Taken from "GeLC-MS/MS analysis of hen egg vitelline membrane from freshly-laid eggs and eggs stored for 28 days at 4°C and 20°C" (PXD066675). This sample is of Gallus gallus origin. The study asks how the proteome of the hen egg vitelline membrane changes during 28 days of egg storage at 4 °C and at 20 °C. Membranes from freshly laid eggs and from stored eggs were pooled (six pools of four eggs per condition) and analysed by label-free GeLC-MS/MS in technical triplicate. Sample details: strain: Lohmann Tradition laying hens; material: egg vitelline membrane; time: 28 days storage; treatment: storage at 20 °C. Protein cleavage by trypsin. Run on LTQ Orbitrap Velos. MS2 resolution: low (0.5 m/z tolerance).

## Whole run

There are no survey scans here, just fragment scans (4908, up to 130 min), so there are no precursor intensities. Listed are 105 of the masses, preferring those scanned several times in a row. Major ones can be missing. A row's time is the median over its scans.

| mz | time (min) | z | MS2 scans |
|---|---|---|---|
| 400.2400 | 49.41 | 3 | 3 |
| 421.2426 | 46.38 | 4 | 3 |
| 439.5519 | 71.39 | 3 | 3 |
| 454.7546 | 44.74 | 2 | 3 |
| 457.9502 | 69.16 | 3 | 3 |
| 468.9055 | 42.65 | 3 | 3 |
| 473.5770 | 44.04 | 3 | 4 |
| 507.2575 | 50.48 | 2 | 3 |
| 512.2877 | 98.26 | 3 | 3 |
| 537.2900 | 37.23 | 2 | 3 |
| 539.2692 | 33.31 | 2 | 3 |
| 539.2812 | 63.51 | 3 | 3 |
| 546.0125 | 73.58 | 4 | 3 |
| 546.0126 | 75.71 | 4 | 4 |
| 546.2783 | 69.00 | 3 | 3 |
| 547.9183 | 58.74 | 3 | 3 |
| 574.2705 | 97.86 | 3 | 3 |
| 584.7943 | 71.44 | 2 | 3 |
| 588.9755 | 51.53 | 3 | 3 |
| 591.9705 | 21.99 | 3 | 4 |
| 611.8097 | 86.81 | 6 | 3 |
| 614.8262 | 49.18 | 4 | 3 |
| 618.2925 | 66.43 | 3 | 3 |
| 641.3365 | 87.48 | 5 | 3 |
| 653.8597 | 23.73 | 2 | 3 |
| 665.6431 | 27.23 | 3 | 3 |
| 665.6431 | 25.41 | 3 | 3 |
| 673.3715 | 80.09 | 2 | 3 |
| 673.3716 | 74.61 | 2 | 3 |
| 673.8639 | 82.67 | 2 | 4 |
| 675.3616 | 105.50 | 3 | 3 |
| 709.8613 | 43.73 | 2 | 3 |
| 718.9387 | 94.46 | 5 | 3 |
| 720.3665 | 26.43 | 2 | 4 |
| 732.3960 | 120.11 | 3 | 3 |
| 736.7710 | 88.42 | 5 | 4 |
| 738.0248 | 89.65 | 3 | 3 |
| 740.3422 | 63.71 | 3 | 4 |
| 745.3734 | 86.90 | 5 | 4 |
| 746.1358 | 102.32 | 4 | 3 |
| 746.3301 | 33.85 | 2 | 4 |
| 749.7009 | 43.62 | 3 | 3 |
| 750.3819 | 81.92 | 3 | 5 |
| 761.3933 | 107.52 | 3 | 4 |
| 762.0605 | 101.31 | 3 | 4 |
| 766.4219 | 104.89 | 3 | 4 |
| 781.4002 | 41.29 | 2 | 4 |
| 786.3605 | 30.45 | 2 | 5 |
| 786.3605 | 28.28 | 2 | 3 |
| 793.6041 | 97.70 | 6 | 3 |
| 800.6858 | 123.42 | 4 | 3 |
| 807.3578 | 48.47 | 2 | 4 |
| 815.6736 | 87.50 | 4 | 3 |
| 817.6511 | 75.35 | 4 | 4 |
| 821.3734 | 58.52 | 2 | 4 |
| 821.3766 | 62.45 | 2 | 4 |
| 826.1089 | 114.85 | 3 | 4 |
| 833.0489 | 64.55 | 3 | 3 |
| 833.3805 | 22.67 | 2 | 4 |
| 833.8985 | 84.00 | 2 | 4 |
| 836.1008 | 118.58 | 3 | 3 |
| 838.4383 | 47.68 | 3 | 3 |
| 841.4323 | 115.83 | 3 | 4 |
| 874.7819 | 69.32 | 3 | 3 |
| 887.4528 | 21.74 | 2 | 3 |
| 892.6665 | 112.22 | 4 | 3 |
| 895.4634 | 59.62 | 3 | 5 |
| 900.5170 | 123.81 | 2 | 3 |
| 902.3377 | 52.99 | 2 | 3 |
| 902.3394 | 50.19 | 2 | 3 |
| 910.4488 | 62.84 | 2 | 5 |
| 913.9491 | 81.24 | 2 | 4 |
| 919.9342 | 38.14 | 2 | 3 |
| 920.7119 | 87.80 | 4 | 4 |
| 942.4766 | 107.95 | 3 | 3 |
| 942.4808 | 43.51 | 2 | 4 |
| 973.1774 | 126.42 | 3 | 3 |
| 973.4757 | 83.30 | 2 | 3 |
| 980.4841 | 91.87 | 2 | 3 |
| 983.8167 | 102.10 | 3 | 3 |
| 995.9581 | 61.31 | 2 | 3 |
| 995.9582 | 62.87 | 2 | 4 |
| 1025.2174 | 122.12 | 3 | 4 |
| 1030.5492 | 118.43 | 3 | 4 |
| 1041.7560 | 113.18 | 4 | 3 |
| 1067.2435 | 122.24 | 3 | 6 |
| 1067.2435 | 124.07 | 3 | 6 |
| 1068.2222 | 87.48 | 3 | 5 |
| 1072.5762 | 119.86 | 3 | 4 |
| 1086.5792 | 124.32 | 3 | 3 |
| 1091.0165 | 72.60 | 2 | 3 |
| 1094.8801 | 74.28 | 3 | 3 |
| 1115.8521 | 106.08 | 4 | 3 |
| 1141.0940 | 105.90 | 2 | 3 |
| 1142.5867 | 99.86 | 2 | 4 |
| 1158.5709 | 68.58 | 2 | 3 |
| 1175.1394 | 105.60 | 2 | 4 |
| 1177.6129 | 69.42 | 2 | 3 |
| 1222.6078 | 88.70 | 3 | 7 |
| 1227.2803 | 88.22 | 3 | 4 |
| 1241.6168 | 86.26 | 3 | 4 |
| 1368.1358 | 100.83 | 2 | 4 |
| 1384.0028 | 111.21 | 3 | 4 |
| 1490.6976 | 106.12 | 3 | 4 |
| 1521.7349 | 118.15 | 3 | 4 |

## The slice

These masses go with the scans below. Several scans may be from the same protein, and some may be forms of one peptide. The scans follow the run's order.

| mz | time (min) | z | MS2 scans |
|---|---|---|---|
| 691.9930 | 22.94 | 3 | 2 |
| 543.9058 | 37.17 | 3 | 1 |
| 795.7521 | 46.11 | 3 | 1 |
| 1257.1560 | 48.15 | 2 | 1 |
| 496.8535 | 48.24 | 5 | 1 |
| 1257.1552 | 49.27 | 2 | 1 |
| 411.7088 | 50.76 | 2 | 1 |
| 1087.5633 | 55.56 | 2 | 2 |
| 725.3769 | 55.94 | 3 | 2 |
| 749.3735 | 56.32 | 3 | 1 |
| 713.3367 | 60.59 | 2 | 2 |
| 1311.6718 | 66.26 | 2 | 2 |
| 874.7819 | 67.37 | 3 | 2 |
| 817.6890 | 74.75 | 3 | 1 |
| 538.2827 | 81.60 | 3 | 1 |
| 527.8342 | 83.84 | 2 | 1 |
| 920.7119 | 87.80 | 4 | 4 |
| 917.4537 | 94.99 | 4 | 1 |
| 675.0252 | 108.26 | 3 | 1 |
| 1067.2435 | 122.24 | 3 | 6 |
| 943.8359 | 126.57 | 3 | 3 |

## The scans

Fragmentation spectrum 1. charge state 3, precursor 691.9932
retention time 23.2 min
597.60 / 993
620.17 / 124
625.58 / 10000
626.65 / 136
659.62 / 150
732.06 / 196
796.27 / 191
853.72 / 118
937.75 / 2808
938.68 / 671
Peak labels:
- y17^3+, 625.58
- y17^2+, 937.75
- y10^2+, 597.60
ID: VTPADQGPDPQNKAC(+57.02)SFNK
Match probability: 90%

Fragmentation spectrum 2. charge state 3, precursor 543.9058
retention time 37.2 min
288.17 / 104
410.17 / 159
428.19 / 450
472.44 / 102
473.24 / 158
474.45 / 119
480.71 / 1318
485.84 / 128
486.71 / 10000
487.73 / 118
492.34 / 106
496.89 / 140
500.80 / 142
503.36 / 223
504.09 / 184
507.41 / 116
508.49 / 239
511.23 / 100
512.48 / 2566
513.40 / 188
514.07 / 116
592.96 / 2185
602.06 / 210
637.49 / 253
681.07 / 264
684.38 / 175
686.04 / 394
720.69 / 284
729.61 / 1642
Peak labels:
- y13^3+, 486.71
- y10-H2O^2+ or y10-NH3^2+, 592.96
- y13^2+, 729.61
- y13-H2O^3+, 480.71
- b5, 428.19
- y6, 686.04
- y12^2+, 681.07
- y11^2+, 637.49
- y10^2+, 602.06
ID: GDPSAWSWGAEAH(+15.99)SR
Match probability: 40%
Next best: GDPSAW(+15.99)SWGAEAHSR [20%]; GDPSAWSW(+15.99)GAEAHSR [10%]; anything else [30%]

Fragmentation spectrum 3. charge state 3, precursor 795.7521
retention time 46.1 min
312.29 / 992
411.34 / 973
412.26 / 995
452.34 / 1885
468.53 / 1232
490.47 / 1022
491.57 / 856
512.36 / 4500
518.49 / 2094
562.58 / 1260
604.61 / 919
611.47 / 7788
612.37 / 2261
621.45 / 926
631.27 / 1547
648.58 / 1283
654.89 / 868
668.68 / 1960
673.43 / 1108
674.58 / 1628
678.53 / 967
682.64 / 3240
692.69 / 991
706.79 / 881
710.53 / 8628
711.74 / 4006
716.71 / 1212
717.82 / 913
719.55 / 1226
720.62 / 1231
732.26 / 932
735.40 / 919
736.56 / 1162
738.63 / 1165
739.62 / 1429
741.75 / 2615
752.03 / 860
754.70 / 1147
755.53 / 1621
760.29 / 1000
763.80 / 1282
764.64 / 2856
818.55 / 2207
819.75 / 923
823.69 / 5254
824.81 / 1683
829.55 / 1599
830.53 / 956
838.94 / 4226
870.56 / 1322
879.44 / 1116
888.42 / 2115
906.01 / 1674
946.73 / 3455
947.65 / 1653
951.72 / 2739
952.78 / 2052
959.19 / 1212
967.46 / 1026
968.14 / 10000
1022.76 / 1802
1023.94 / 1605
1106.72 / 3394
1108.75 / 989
Peak labels:
- y6, 710.53
- y5, 611.47
- y7, 823.69
- y4, 512.36
- b10, 946.73
- b13^2+, 682.64
- y8, 951.72
- y5 isotope, 612.37
- b9, 818.55
- y8 isotope, 952.78
- b5, 452.34
- y9, 1022.76
- y7 isotope, 824.81
- b10 isotope, 947.65
- b16-H2O^2+, 829.55
- y12^2+, 720.62
- b8, 719.55
- y2, 312.29
- y3, 411.34
- b9 isotope, 819.75
ID: VAGSHPVAVQC(+57.02)QEAQLVVTVHR
Match probability: 99%

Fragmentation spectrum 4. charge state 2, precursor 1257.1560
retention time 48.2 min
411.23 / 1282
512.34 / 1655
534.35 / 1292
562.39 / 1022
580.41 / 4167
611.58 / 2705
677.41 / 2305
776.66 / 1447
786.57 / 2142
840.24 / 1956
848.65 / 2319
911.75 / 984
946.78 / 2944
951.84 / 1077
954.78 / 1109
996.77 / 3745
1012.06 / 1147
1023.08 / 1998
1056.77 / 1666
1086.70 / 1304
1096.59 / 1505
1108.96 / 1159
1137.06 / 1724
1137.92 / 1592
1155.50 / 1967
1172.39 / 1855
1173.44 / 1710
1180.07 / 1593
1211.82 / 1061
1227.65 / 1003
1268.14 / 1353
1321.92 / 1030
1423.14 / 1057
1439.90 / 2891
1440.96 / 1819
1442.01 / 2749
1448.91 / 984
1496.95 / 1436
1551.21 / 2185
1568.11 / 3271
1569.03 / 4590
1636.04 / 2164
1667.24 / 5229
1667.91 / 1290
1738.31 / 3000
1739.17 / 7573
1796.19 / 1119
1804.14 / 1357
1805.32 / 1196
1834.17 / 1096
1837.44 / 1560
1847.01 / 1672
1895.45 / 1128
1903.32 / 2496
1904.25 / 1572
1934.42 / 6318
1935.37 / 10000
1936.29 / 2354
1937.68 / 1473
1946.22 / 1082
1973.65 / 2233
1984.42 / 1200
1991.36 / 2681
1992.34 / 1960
Peak labels: no ion series assigned
ID: unassigned

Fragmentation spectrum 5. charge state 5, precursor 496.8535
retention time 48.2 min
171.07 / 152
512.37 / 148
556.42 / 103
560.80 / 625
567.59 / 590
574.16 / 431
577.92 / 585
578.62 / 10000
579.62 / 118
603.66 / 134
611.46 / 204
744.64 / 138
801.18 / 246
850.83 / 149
Peak labels:
- y5, 611.46
- y4, 512.37
ID: AVAGSHPVAVQC(+57.02)QEAQLVVTVHR and an aluminium ion in place of three protons (+23.958 Da), position not fixed by the fragments
Match probability: 40%
Next best: anything else [60%]

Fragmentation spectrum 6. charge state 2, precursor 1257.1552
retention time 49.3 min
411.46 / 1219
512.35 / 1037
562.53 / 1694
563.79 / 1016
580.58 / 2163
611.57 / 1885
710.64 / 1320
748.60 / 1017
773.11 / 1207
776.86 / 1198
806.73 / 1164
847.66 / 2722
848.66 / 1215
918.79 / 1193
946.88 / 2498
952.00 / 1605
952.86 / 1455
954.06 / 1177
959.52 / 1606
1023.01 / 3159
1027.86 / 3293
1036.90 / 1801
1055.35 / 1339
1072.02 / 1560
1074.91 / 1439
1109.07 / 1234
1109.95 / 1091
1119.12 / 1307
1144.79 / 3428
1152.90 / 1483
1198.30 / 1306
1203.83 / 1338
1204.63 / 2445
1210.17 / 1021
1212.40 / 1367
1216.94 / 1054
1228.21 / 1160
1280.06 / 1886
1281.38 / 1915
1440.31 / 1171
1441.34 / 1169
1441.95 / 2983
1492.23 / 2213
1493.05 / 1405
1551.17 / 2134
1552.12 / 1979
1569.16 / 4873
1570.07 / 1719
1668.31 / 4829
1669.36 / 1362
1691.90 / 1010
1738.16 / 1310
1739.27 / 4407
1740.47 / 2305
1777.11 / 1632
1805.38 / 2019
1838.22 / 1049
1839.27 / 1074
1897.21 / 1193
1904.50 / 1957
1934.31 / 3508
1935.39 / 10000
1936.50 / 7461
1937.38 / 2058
Peak labels:
- y17, 1934.31
- y9, 1023.01
- b9, 847.66
- b10, 946.88
- b6, 580.58
- y11, 1280.06
- y5, 611.57
- b6-H2O, 562.53
- b11, 1074.91
- y6, 710.64
- y15, 1738.16
- y3, 411.46
- b9 isotope, 848.66
- a10, 918.79
- y7-NH3, 806.73
- b12-H2O, 1216.94
- a8, 748.60
ID: AVAGSH(+57.02)PVAVQC(+57.02)QEAQLVVTVHR
Match probability: 50%
Next best: (+57.02)-AVAGSHPVAVQC(+57.02)QEAQLVVTVHR [15%]; anything else [35%]

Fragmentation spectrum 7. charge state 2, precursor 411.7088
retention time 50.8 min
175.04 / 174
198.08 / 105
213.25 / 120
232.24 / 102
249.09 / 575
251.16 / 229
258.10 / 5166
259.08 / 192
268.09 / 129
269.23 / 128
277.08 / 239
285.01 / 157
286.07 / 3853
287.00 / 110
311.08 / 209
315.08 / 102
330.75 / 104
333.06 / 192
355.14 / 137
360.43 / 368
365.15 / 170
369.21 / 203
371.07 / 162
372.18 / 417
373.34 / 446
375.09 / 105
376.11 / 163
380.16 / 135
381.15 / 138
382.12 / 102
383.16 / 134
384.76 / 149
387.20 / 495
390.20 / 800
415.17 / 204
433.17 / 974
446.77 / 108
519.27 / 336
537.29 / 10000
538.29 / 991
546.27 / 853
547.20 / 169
Peak labels:
- y5, 537.29
- a2, 258.10
- b2, 286.07
- y5 isotope, 538.29
- b3, 433.17
- y4, 390.20
- y4-H2O, 372.18
- y5-H2O, 519.27
- b3-H2O, 415.17
ID: (+57.02)-DLFGTGR
Match probability: 35%
Next best: D(+57.02)LFGTGR [35%]; anything else [30%]

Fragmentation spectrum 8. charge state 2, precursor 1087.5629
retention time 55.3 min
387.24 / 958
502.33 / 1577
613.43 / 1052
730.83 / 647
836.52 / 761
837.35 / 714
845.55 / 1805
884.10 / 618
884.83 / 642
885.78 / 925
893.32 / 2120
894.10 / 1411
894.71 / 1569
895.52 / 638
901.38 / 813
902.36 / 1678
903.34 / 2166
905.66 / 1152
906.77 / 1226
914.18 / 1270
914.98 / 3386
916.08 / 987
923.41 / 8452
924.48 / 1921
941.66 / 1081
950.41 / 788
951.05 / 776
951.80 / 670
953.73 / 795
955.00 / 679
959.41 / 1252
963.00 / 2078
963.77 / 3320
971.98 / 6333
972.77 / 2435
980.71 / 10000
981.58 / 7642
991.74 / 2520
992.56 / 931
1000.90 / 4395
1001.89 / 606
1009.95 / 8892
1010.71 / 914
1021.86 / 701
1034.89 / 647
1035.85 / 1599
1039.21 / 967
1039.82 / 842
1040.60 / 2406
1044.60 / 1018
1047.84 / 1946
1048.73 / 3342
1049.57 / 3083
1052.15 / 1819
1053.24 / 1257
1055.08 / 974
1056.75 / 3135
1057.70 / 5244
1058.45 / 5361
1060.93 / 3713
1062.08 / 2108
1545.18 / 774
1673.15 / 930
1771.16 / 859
Peak labels:
- y17^2+, 980.71
- y16^2+, 923.41
- b18^2+, 1000.90
- y8, 1040.60
- y4, 502.33
- b16^2+, 894.71
- y16-H2O^2+, 914.18
- y5-H2O, 613.43
- y3, 387.24
ID: VDDTSSAFITPRPREDVLR
Match probability: 90%

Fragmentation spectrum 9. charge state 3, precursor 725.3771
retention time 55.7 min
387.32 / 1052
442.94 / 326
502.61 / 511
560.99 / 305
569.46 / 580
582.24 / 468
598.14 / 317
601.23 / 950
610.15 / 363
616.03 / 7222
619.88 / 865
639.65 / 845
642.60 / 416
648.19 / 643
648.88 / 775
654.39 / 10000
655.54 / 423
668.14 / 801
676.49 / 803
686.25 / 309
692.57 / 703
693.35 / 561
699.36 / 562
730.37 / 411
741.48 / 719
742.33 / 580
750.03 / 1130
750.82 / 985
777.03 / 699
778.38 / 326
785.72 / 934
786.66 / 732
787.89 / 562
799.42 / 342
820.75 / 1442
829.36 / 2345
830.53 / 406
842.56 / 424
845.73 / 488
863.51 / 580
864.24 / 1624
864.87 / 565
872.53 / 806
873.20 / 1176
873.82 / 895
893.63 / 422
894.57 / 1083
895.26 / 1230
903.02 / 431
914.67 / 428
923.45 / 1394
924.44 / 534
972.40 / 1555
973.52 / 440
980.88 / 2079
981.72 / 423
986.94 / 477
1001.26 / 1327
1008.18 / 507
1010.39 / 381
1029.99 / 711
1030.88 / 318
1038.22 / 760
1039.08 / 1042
Same neutral mass as scan 8, in a different charge state and at about the same time. Recurring here: that scan's b16^2+, y3, y16^2+ and y17^2+.
Peak labels:
- y17^3+, 654.39
- y16^3+, 616.03
- y14^2+, 829.36
- y17^2+, 980.88
- y16^2+, 923.45
- y12^2+, 750.03
- b16^2+, 894.57
- y3, 387.32
- y13^2+, 785.72
- y10^2+, 619.88
- y15^2+, 872.53
- y11^2+, 676.49
- y18^2+, 1038.22
- y9^2+, 569.46
ID: VDDTSSAFITPRPREDVLR
Match probability: 99%

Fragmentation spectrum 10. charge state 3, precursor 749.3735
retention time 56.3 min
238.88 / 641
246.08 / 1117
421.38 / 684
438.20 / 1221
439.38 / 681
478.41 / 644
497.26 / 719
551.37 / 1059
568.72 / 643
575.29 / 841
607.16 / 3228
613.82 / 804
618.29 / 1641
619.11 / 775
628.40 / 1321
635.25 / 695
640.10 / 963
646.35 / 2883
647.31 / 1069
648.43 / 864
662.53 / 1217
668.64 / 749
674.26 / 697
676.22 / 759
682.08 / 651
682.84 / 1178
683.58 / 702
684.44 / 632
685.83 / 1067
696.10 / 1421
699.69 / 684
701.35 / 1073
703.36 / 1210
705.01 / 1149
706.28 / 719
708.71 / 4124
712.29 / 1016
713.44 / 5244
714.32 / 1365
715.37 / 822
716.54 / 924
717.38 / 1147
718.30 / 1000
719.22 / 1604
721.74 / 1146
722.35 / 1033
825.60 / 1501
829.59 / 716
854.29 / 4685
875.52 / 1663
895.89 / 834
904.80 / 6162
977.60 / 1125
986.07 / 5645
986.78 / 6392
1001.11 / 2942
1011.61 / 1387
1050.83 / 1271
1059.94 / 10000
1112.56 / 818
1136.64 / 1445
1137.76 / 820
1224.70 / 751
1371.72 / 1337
Peak labels:
- y19^2+, 1059.94
- y17^2+, 904.80
- y18^2+, 986.07
- y16^2+, 854.29
- b18^2+, 1001.11
- y6, 646.35
- y8, 875.52
- y11^2+, 618.29
- y15^2+, 825.60
- y10, 1136.64
- b9, 1011.61
- b12, 1371.72
- y6-H2O, 628.40
- y8^2+, 438.20
- y12^2+, 682.84
- y2, 246.08
- y6 isotope, 647.31
- y5, 575.29
- y10 isotope, 1137.76
- b11, 1224.70
- b3-H2O, 421.38
- y10^2+, 568.72
ID: KFYTGGVEEVNFKTAAEEAR
Match probability: 99%

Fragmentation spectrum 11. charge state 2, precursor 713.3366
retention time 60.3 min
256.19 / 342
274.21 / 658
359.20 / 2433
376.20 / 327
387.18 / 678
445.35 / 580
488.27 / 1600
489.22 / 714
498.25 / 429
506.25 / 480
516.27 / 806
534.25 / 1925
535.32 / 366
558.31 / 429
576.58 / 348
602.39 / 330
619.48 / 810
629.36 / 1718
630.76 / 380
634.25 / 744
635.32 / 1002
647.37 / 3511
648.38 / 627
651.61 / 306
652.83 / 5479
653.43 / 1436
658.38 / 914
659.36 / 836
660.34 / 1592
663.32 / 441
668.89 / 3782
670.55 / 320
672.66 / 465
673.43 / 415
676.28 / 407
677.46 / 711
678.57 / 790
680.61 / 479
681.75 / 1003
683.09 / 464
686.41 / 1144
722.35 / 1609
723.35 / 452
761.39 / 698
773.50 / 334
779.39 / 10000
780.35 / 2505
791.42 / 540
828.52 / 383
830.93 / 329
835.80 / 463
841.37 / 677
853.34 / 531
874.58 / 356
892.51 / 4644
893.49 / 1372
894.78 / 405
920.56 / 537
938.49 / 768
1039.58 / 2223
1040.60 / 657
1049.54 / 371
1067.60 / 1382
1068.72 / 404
Peak labels:
- y7, 779.39
- y8, 892.51
- y12-H2O^2+, 668.89
- b6, 647.37
- y7 isotope, 780.35
- y3, 359.20
- y9, 1039.58
- b5, 534.25
- b6-H2O, 629.36
- y6, 722.35
- y4, 488.27
- b10, 1067.60
- y8 isotope, 893.49
- b7-H2O, 686.41
- y5, 635.32
- b5-H2O, 516.27
- b9, 938.49
- y4 isotope, 489.22
- y7-H2O, 761.39
- b4, 387.18
- b3, 274.21
- y9 isotope, 1040.60
- b6 isotope, 648.38
- b8, 791.42
- a5, 506.25
- y6 isotope, 723.35
- b10 isotope, 1068.72
- b10-H2O, 1049.54
- b5 isotope, 535.32
- b3-H2O, 256.19
- b8-H2O, 773.50
ID: ASDLFLGSM(+15.99)EPSR
Match probability: 99%

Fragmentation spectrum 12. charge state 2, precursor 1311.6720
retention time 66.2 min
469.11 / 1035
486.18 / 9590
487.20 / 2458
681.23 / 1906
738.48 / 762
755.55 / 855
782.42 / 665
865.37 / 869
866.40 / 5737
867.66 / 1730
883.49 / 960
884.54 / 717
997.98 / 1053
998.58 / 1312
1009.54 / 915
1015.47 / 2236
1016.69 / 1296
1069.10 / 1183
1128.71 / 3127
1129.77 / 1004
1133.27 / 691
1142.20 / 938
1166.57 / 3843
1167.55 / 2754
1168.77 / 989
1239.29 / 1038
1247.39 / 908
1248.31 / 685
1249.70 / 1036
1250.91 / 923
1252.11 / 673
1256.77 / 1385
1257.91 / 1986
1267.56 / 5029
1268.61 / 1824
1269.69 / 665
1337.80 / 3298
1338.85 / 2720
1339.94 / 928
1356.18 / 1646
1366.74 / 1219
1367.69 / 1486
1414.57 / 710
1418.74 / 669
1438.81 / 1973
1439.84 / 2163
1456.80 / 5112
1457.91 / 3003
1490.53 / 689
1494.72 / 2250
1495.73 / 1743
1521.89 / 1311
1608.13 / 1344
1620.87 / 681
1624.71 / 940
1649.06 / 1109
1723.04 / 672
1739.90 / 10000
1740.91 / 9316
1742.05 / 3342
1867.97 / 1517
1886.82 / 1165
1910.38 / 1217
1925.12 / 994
Peak labels:
- b15, 1739.90
- y4, 486.18
- b15 isotope, 1740.91
- y8-NH3, 866.40
- b12, 1456.80
- y12, 1267.56
- y11, 1166.57
- b11-H2O, 1337.80
- b9, 1128.71
- b12 isotope, 1457.91
- y11 isotope, 1167.55
- b11-H2O isotope, 1338.85
- y14, 1494.72
- b8, 1015.47
- b12-NH3, 1439.84
- b12-H2O, 1438.81
- y6-NH3, 681.23
- y12 isotope, 1268.61
- y14 isotope, 1495.73
- b16, 1867.97
- b10, 1256.77
- y9 or b8-NH3, 998.58
- y13, 1366.74
- b19^2+, 1069.10
- y17-H2O, 1886.82
- b9 isotope, 1129.77
- b17, 1925.12
- y8, 883.49
- y8-H2O, 865.37
- y7, 755.55
- b15-NH3, 1723.04
ID: NLIYITC(+57.02)HLKVTPADQGPDPQNK
Match probability: 99%

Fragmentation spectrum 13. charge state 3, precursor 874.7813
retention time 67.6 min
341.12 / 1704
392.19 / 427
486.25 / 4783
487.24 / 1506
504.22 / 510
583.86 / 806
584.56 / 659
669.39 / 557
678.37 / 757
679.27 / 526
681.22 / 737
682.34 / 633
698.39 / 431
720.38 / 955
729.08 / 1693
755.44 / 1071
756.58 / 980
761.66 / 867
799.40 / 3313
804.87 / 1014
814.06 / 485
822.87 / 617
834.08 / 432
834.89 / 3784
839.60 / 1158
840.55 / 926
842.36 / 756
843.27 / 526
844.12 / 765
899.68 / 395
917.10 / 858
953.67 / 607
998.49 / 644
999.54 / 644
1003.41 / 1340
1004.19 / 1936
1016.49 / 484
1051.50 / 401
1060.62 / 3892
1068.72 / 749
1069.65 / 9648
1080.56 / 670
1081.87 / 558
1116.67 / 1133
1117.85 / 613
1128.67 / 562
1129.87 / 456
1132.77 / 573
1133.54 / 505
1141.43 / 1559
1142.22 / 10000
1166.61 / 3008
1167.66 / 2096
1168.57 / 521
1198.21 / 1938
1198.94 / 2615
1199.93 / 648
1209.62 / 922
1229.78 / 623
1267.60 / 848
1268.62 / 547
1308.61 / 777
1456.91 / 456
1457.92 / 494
Same neutral mass as scan 12, in a different charge state. The peaks in common include scan 12's b9, b12, y4, y7, y11 and y12.
Peak labels:
- y10, 1069.65
- y4, 486.25
- y21^3+, 799.40
- y11, 1166.61
- y11 isotope, 1167.66
- y21^2+, 1198.21
- b3, 341.12
- b12^2+, 729.08
- y20^2+, 1141.43
- y4 isotope, 487.24
- y18^2+ or b18-NH3^2+, 1003.41
- y7, 755.44
- y15^2+, 804.87
- b12-H2O^2+ or b12-NH3^2+, 720.38
- y20^3+, 761.66
- y12, 1267.60
- y11^2+, 583.86
- b11^2+, 678.37
- b22-H2O^2+, 1229.78
- b9, 1128.67
- y12 isotope, 1268.62
- b4, 504.22
- b12 isotope, 1457.92
- b12, 1456.91
- y6, 698.39
ID: NLIYITC(+57.02)HLKVTPADQGPDPQNK
Match probability: 99%

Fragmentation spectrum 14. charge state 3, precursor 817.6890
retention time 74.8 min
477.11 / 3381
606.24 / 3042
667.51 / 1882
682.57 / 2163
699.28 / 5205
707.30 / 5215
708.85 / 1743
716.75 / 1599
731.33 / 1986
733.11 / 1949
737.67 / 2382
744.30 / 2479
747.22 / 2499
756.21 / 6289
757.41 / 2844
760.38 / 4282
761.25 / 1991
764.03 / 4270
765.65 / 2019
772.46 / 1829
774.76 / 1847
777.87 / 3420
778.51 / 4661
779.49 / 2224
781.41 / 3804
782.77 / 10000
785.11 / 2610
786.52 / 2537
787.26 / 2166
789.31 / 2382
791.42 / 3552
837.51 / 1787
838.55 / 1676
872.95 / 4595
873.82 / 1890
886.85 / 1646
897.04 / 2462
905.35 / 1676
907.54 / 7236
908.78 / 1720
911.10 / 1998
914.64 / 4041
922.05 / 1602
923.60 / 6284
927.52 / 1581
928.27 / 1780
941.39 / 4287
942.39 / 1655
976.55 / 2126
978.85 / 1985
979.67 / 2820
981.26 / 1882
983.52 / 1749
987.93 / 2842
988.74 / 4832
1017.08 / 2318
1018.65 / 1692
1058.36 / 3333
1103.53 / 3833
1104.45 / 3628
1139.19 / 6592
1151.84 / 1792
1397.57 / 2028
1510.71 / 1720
Peak labels:
- b20^2+, 1139.19
- b13^2+, 756.21
- b16^2+, 923.60
- y6, 707.30
- b12^2+, 699.28
- y7, 778.51
- b15^2+, 872.95
- y8, 941.39
- b16-H2O^2+, 914.64
- b19^2+, 1103.53
- y4, 477.11
- y5, 606.24
- b17^2+ or y17-H2O^2+, 987.93
- y7 isotope, 779.49
- b12, 1397.57
- b17-H2O^2+, 978.85
- b8, 981.26
- b14^2+, 837.51
- b13, 1510.71
- y8 isotope, 942.39
ID: ITDESM(+15.99)QC(+57.02)SSLEIYATEC(+57.02)AAR
Match probability: 90%

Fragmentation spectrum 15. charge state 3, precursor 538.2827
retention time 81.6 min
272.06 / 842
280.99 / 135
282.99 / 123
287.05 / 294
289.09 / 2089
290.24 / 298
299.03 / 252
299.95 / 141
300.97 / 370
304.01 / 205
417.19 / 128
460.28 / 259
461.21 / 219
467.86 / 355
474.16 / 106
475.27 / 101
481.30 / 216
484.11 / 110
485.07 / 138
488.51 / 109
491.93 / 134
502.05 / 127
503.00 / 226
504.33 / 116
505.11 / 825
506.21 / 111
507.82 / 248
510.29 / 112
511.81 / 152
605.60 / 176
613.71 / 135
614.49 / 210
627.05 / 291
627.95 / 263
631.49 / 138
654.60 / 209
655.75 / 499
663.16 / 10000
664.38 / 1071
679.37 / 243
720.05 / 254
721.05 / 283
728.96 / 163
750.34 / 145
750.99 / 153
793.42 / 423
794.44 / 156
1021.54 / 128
Peak labels:
- b11^2+, 663.16
- y2, 289.09
- y2-NH3, 272.06
- b7^2+, 467.86
- b2-NH3, 287.05
- b12^2+, 720.05
- y6, 679.37
- b2, 304.01
ID: FRIDVFRFAGDNR
Match probability: 99%

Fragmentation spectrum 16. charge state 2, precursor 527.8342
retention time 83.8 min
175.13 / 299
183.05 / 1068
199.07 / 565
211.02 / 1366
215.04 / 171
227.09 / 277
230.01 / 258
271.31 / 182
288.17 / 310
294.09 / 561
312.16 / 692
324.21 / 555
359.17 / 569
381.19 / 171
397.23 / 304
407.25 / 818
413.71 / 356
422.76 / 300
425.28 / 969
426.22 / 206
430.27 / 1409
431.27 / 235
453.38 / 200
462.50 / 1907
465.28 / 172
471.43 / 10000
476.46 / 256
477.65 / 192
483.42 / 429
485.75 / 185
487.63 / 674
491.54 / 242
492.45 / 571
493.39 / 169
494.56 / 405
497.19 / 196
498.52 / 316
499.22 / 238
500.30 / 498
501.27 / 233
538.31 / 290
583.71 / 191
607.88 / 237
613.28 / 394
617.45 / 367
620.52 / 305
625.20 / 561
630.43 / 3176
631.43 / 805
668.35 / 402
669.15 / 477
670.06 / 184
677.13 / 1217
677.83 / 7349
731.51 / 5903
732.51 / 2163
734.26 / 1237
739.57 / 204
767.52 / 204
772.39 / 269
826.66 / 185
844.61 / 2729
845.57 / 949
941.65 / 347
Peak labels:
- y9^2+, 471.43
- y7, 731.51
- y6, 630.43
- y8, 844.61
- y7 isotope, 732.51
- y9-H2O^2+, 462.50
- y4, 430.27
- b2, 211.02
- a2, 183.05
- b4, 425.28
- y8 isotope, 845.57
- b4-H2O, 407.25
- y6 isotope, 631.43
- y3, 359.17
- b3, 324.21
- y5-NH3, 500.30
- y6-NH3, 613.28
- y9, 941.65
- y2, 288.17
- a4, 397.23
- y8^2+, 422.76
- y1, 175.13
- b5, 538.31
- y5-H2O, 499.22
- y4 isotope, 431.27
- b4 isotope, 426.22
- b8, 767.52
ID: LPITLSAALR
Match probability: 99%

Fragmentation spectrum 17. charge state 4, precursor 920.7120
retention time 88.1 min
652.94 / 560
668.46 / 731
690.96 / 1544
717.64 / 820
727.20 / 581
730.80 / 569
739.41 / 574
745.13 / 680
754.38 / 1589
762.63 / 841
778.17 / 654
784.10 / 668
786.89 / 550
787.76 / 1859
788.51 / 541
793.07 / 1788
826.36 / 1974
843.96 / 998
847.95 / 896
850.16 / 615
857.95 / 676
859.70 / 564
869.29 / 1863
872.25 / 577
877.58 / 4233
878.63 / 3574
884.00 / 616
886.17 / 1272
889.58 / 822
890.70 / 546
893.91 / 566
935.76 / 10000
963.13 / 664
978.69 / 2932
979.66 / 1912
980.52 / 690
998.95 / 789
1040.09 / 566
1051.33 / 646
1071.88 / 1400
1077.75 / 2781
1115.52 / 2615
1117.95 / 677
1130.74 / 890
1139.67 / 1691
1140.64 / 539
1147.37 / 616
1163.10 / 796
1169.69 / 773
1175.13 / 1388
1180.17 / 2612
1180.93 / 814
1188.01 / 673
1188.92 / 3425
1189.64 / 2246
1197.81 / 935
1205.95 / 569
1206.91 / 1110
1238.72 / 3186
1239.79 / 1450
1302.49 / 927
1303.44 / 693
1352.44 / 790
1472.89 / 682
Peak labels: no ion series assigned
ID: no confident match

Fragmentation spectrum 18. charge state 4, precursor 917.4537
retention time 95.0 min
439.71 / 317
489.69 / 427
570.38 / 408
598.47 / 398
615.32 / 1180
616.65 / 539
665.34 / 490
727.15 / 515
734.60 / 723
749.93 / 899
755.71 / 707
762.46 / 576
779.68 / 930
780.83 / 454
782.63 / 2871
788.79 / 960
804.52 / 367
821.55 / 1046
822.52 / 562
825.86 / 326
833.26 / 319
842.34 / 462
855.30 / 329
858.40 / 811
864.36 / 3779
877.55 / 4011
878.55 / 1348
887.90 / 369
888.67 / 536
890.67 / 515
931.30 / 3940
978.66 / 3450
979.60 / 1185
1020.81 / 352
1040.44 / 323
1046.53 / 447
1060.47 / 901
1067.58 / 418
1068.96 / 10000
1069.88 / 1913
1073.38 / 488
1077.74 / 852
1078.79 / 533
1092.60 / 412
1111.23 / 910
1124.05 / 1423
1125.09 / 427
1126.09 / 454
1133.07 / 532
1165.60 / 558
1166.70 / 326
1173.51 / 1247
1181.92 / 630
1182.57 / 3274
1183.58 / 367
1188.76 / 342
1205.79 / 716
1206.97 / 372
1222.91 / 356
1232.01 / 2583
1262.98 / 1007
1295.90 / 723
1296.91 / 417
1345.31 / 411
Peak labels:
- y7, 877.55
- b25^3+, 864.36
- y8, 978.66
- b24^2+, 1232.01
- y7 isotope, 878.55
- b23-H2O^2+ or b23-NH3^2+, 1173.51
- y8 isotope, 979.60
- b24^3+, 821.55
- b23^3+, 788.79
- b20^2+, 1060.47
- y9, 1077.74
- b25^2+, 1295.90
- y10, 1205.79
- y9 isotope, 1078.79
- b26^2+, 1345.31
- y10 isotope, 1206.97
- y10-NH3, 1188.76
ID: HSSLNAAHN(+0.98)TVTFAAGLHEC(+57.02)GSVVQVTPDTLIYR
Match probability: 45%
Next best: HSSLN(+0.98)AAHNTVTFAAGLHEC(+57.02)GSVVQVTPDTLIYR [35%]; anything else [20%]

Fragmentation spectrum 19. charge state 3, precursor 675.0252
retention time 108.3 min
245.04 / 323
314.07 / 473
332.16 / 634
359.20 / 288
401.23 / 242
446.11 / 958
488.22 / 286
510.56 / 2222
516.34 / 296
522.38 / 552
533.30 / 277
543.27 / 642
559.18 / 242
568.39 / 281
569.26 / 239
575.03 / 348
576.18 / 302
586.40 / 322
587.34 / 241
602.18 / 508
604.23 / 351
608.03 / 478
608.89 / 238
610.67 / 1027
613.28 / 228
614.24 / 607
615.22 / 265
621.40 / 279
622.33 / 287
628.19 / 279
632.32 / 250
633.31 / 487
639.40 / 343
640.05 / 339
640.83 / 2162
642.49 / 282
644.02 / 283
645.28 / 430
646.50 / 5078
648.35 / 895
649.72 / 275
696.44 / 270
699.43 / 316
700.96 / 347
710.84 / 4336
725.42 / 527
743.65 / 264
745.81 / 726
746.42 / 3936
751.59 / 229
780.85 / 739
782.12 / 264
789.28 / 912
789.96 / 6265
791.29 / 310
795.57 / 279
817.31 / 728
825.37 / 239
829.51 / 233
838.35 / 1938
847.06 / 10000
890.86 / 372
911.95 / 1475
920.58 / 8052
Peak labels:
- y17^3+, 646.50
- y12^2+, 710.84
- y13^2+, 746.42
- y8^2+, 510.56
- y10^2+, 610.67
- b4, 446.11
- y14^2+, 789.28
- b3, 332.16
- y4, 522.38
- b6, 604.23
- y5, 621.40
- b5, 533.30
ID: SPFNSALSAEERLVFSLR
Match probability: 99%

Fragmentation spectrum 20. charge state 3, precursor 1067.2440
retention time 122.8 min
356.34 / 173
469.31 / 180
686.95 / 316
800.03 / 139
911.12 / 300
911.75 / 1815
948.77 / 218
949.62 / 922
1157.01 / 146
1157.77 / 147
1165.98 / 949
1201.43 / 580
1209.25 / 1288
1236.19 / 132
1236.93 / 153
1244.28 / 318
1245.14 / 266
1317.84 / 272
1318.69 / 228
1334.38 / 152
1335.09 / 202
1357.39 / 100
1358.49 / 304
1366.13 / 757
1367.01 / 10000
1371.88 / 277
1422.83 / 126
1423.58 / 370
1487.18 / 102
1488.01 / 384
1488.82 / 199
Peak labels:
- y25^2+, 1366.13
- y12, 1371.88
- y24^2+, 1317.84
- b3, 356.34
ID: ILELPYASGDLSMLVLLPDEVSGLERIEK
Match probability: 90%

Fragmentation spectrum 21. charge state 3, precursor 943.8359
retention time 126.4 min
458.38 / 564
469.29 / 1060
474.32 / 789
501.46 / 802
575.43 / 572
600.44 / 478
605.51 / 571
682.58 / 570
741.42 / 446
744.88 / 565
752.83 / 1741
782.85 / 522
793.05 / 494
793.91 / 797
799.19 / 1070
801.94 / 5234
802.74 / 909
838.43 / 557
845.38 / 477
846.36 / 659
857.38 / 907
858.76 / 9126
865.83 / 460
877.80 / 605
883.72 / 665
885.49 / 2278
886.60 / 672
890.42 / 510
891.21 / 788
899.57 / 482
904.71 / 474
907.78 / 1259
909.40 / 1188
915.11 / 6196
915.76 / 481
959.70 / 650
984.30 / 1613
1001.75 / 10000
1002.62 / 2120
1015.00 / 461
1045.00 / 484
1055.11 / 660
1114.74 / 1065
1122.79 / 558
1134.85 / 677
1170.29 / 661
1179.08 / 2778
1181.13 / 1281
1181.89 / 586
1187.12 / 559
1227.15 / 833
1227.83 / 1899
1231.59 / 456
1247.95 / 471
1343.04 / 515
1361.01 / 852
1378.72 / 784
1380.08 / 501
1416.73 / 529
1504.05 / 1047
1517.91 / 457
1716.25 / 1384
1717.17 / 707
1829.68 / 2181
Peak labels:
- y9, 1001.75
- b16^2+, 858.76
- b17^2+, 915.11
- b15^2+, 801.94
- b22^2+, 1179.08
- y9 isotope, 1002.62
- y11, 1227.83
- b14^2+, 752.83
- b16, 1716.25
- y22^2+, 1181.13
- y10, 1114.74
- b4, 469.29
- b14, 1504.05
- y9^2+, 501.46
- y4, 474.32
- b16 isotope, 1717.17
- y8, 904.71
ID: ILELPYASGDLSMLVLLPDEVSGLER
Match probability: 90%

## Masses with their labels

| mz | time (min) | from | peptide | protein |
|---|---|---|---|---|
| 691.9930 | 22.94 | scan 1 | VTPADQGPDPQNKAC(+57.02)SFNK | ZP3 |
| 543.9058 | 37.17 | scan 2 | GDPSAWSWGAEAH(+15.99)SR (only a guess) | ZP3, if the peptide is right |
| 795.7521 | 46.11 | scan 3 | VAGSHPVAVQC(+57.02)QEAQLVVTVHR | ZP3 |
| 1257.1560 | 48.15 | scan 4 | unassigned | - |
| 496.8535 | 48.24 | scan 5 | AVAGSHPVAVQC(+57.02)QEAQLVVTVHR with an aluminium ion in place of three protons (+23.958 Da) (unlocalised) (only a guess) | ZP3, if the peptide is right |
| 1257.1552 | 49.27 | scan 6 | AVAGSH(+57.02)PVAVQC(+57.02)QEAQLVVTVHR (only a guess) | ZP3, if the peptide is right |
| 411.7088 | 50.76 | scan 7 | (+57.02)-DLFGTGR (only a guess) | ZP3, if the peptide is right |
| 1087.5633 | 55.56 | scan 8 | VDDTSSAFITPRPREDVLR | ZP3 |
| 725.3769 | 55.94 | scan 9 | VDDTSSAFITPRPREDVLR | ZP3 |
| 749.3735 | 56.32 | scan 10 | KFYTGGVEEVNFKTAAEEAR | SERPINB14B |
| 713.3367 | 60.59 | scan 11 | ASDLFLGSM(+15.99)EPSR | OvoglobulinG2 type AA (I0J172) |
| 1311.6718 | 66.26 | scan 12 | NLIYITC(+57.02)HLKVTPADQGPDPQNK | ZP3 |
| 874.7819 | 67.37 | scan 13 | NLIYITC(+57.02)HLKVTPADQGPDPQNK | ZP3 |
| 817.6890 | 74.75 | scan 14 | ITDESM(+15.99)QC(+57.02)SSLEIYATEC(+57.02)AAR | Mucin-5AC (A0A8V1A049) |
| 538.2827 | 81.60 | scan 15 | FRIDVFRFAGDNR | ZP3 |
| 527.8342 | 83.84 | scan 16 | LPITLSAALR | OvoglobulinG2 type AA (I0J172) |
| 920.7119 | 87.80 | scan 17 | unassigned | - |
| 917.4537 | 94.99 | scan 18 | HSSLNAAHN(+0.98)TVTFAAGLHEC(+57.02)GSVVQVTPDTLIYR (only a guess) | ZP3, if the peptide is right |
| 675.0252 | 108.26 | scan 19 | SPFNSALSAEERLVFSLR | ZP3 |
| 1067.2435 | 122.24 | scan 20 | ILELPYASGDLSMLVLLPDEVSGLERIEK | SERPINB14B |
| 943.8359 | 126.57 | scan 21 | ILELPYASGDLSMLVLLPDEVSGLER | SERPINB14B |

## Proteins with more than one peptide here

- Scans 1, 3, 8, 9, 12, 13, 15 and 19: 6 peptides of Zona pellucida sperm-binding protein 3 (ZP3, P79762). These scans cover residues 48-69, 170-187 and 257-317 of its 437 residues. Scans 2, 5, 6, 7 and 18 may belong here too.
- Scans 10, 20 and 21: 3 peptides of Ovalbumin-related protein Y (SERPINB14B, P01014). These scans cover residues 124-143 and 230-258 of its 388 residues.
- Scans 11 and 16: 2 peptides of OvoglobulinG2 type AA (G2, I0J172). These scans cover residues 52-64 and 292-301 of its 439 residues.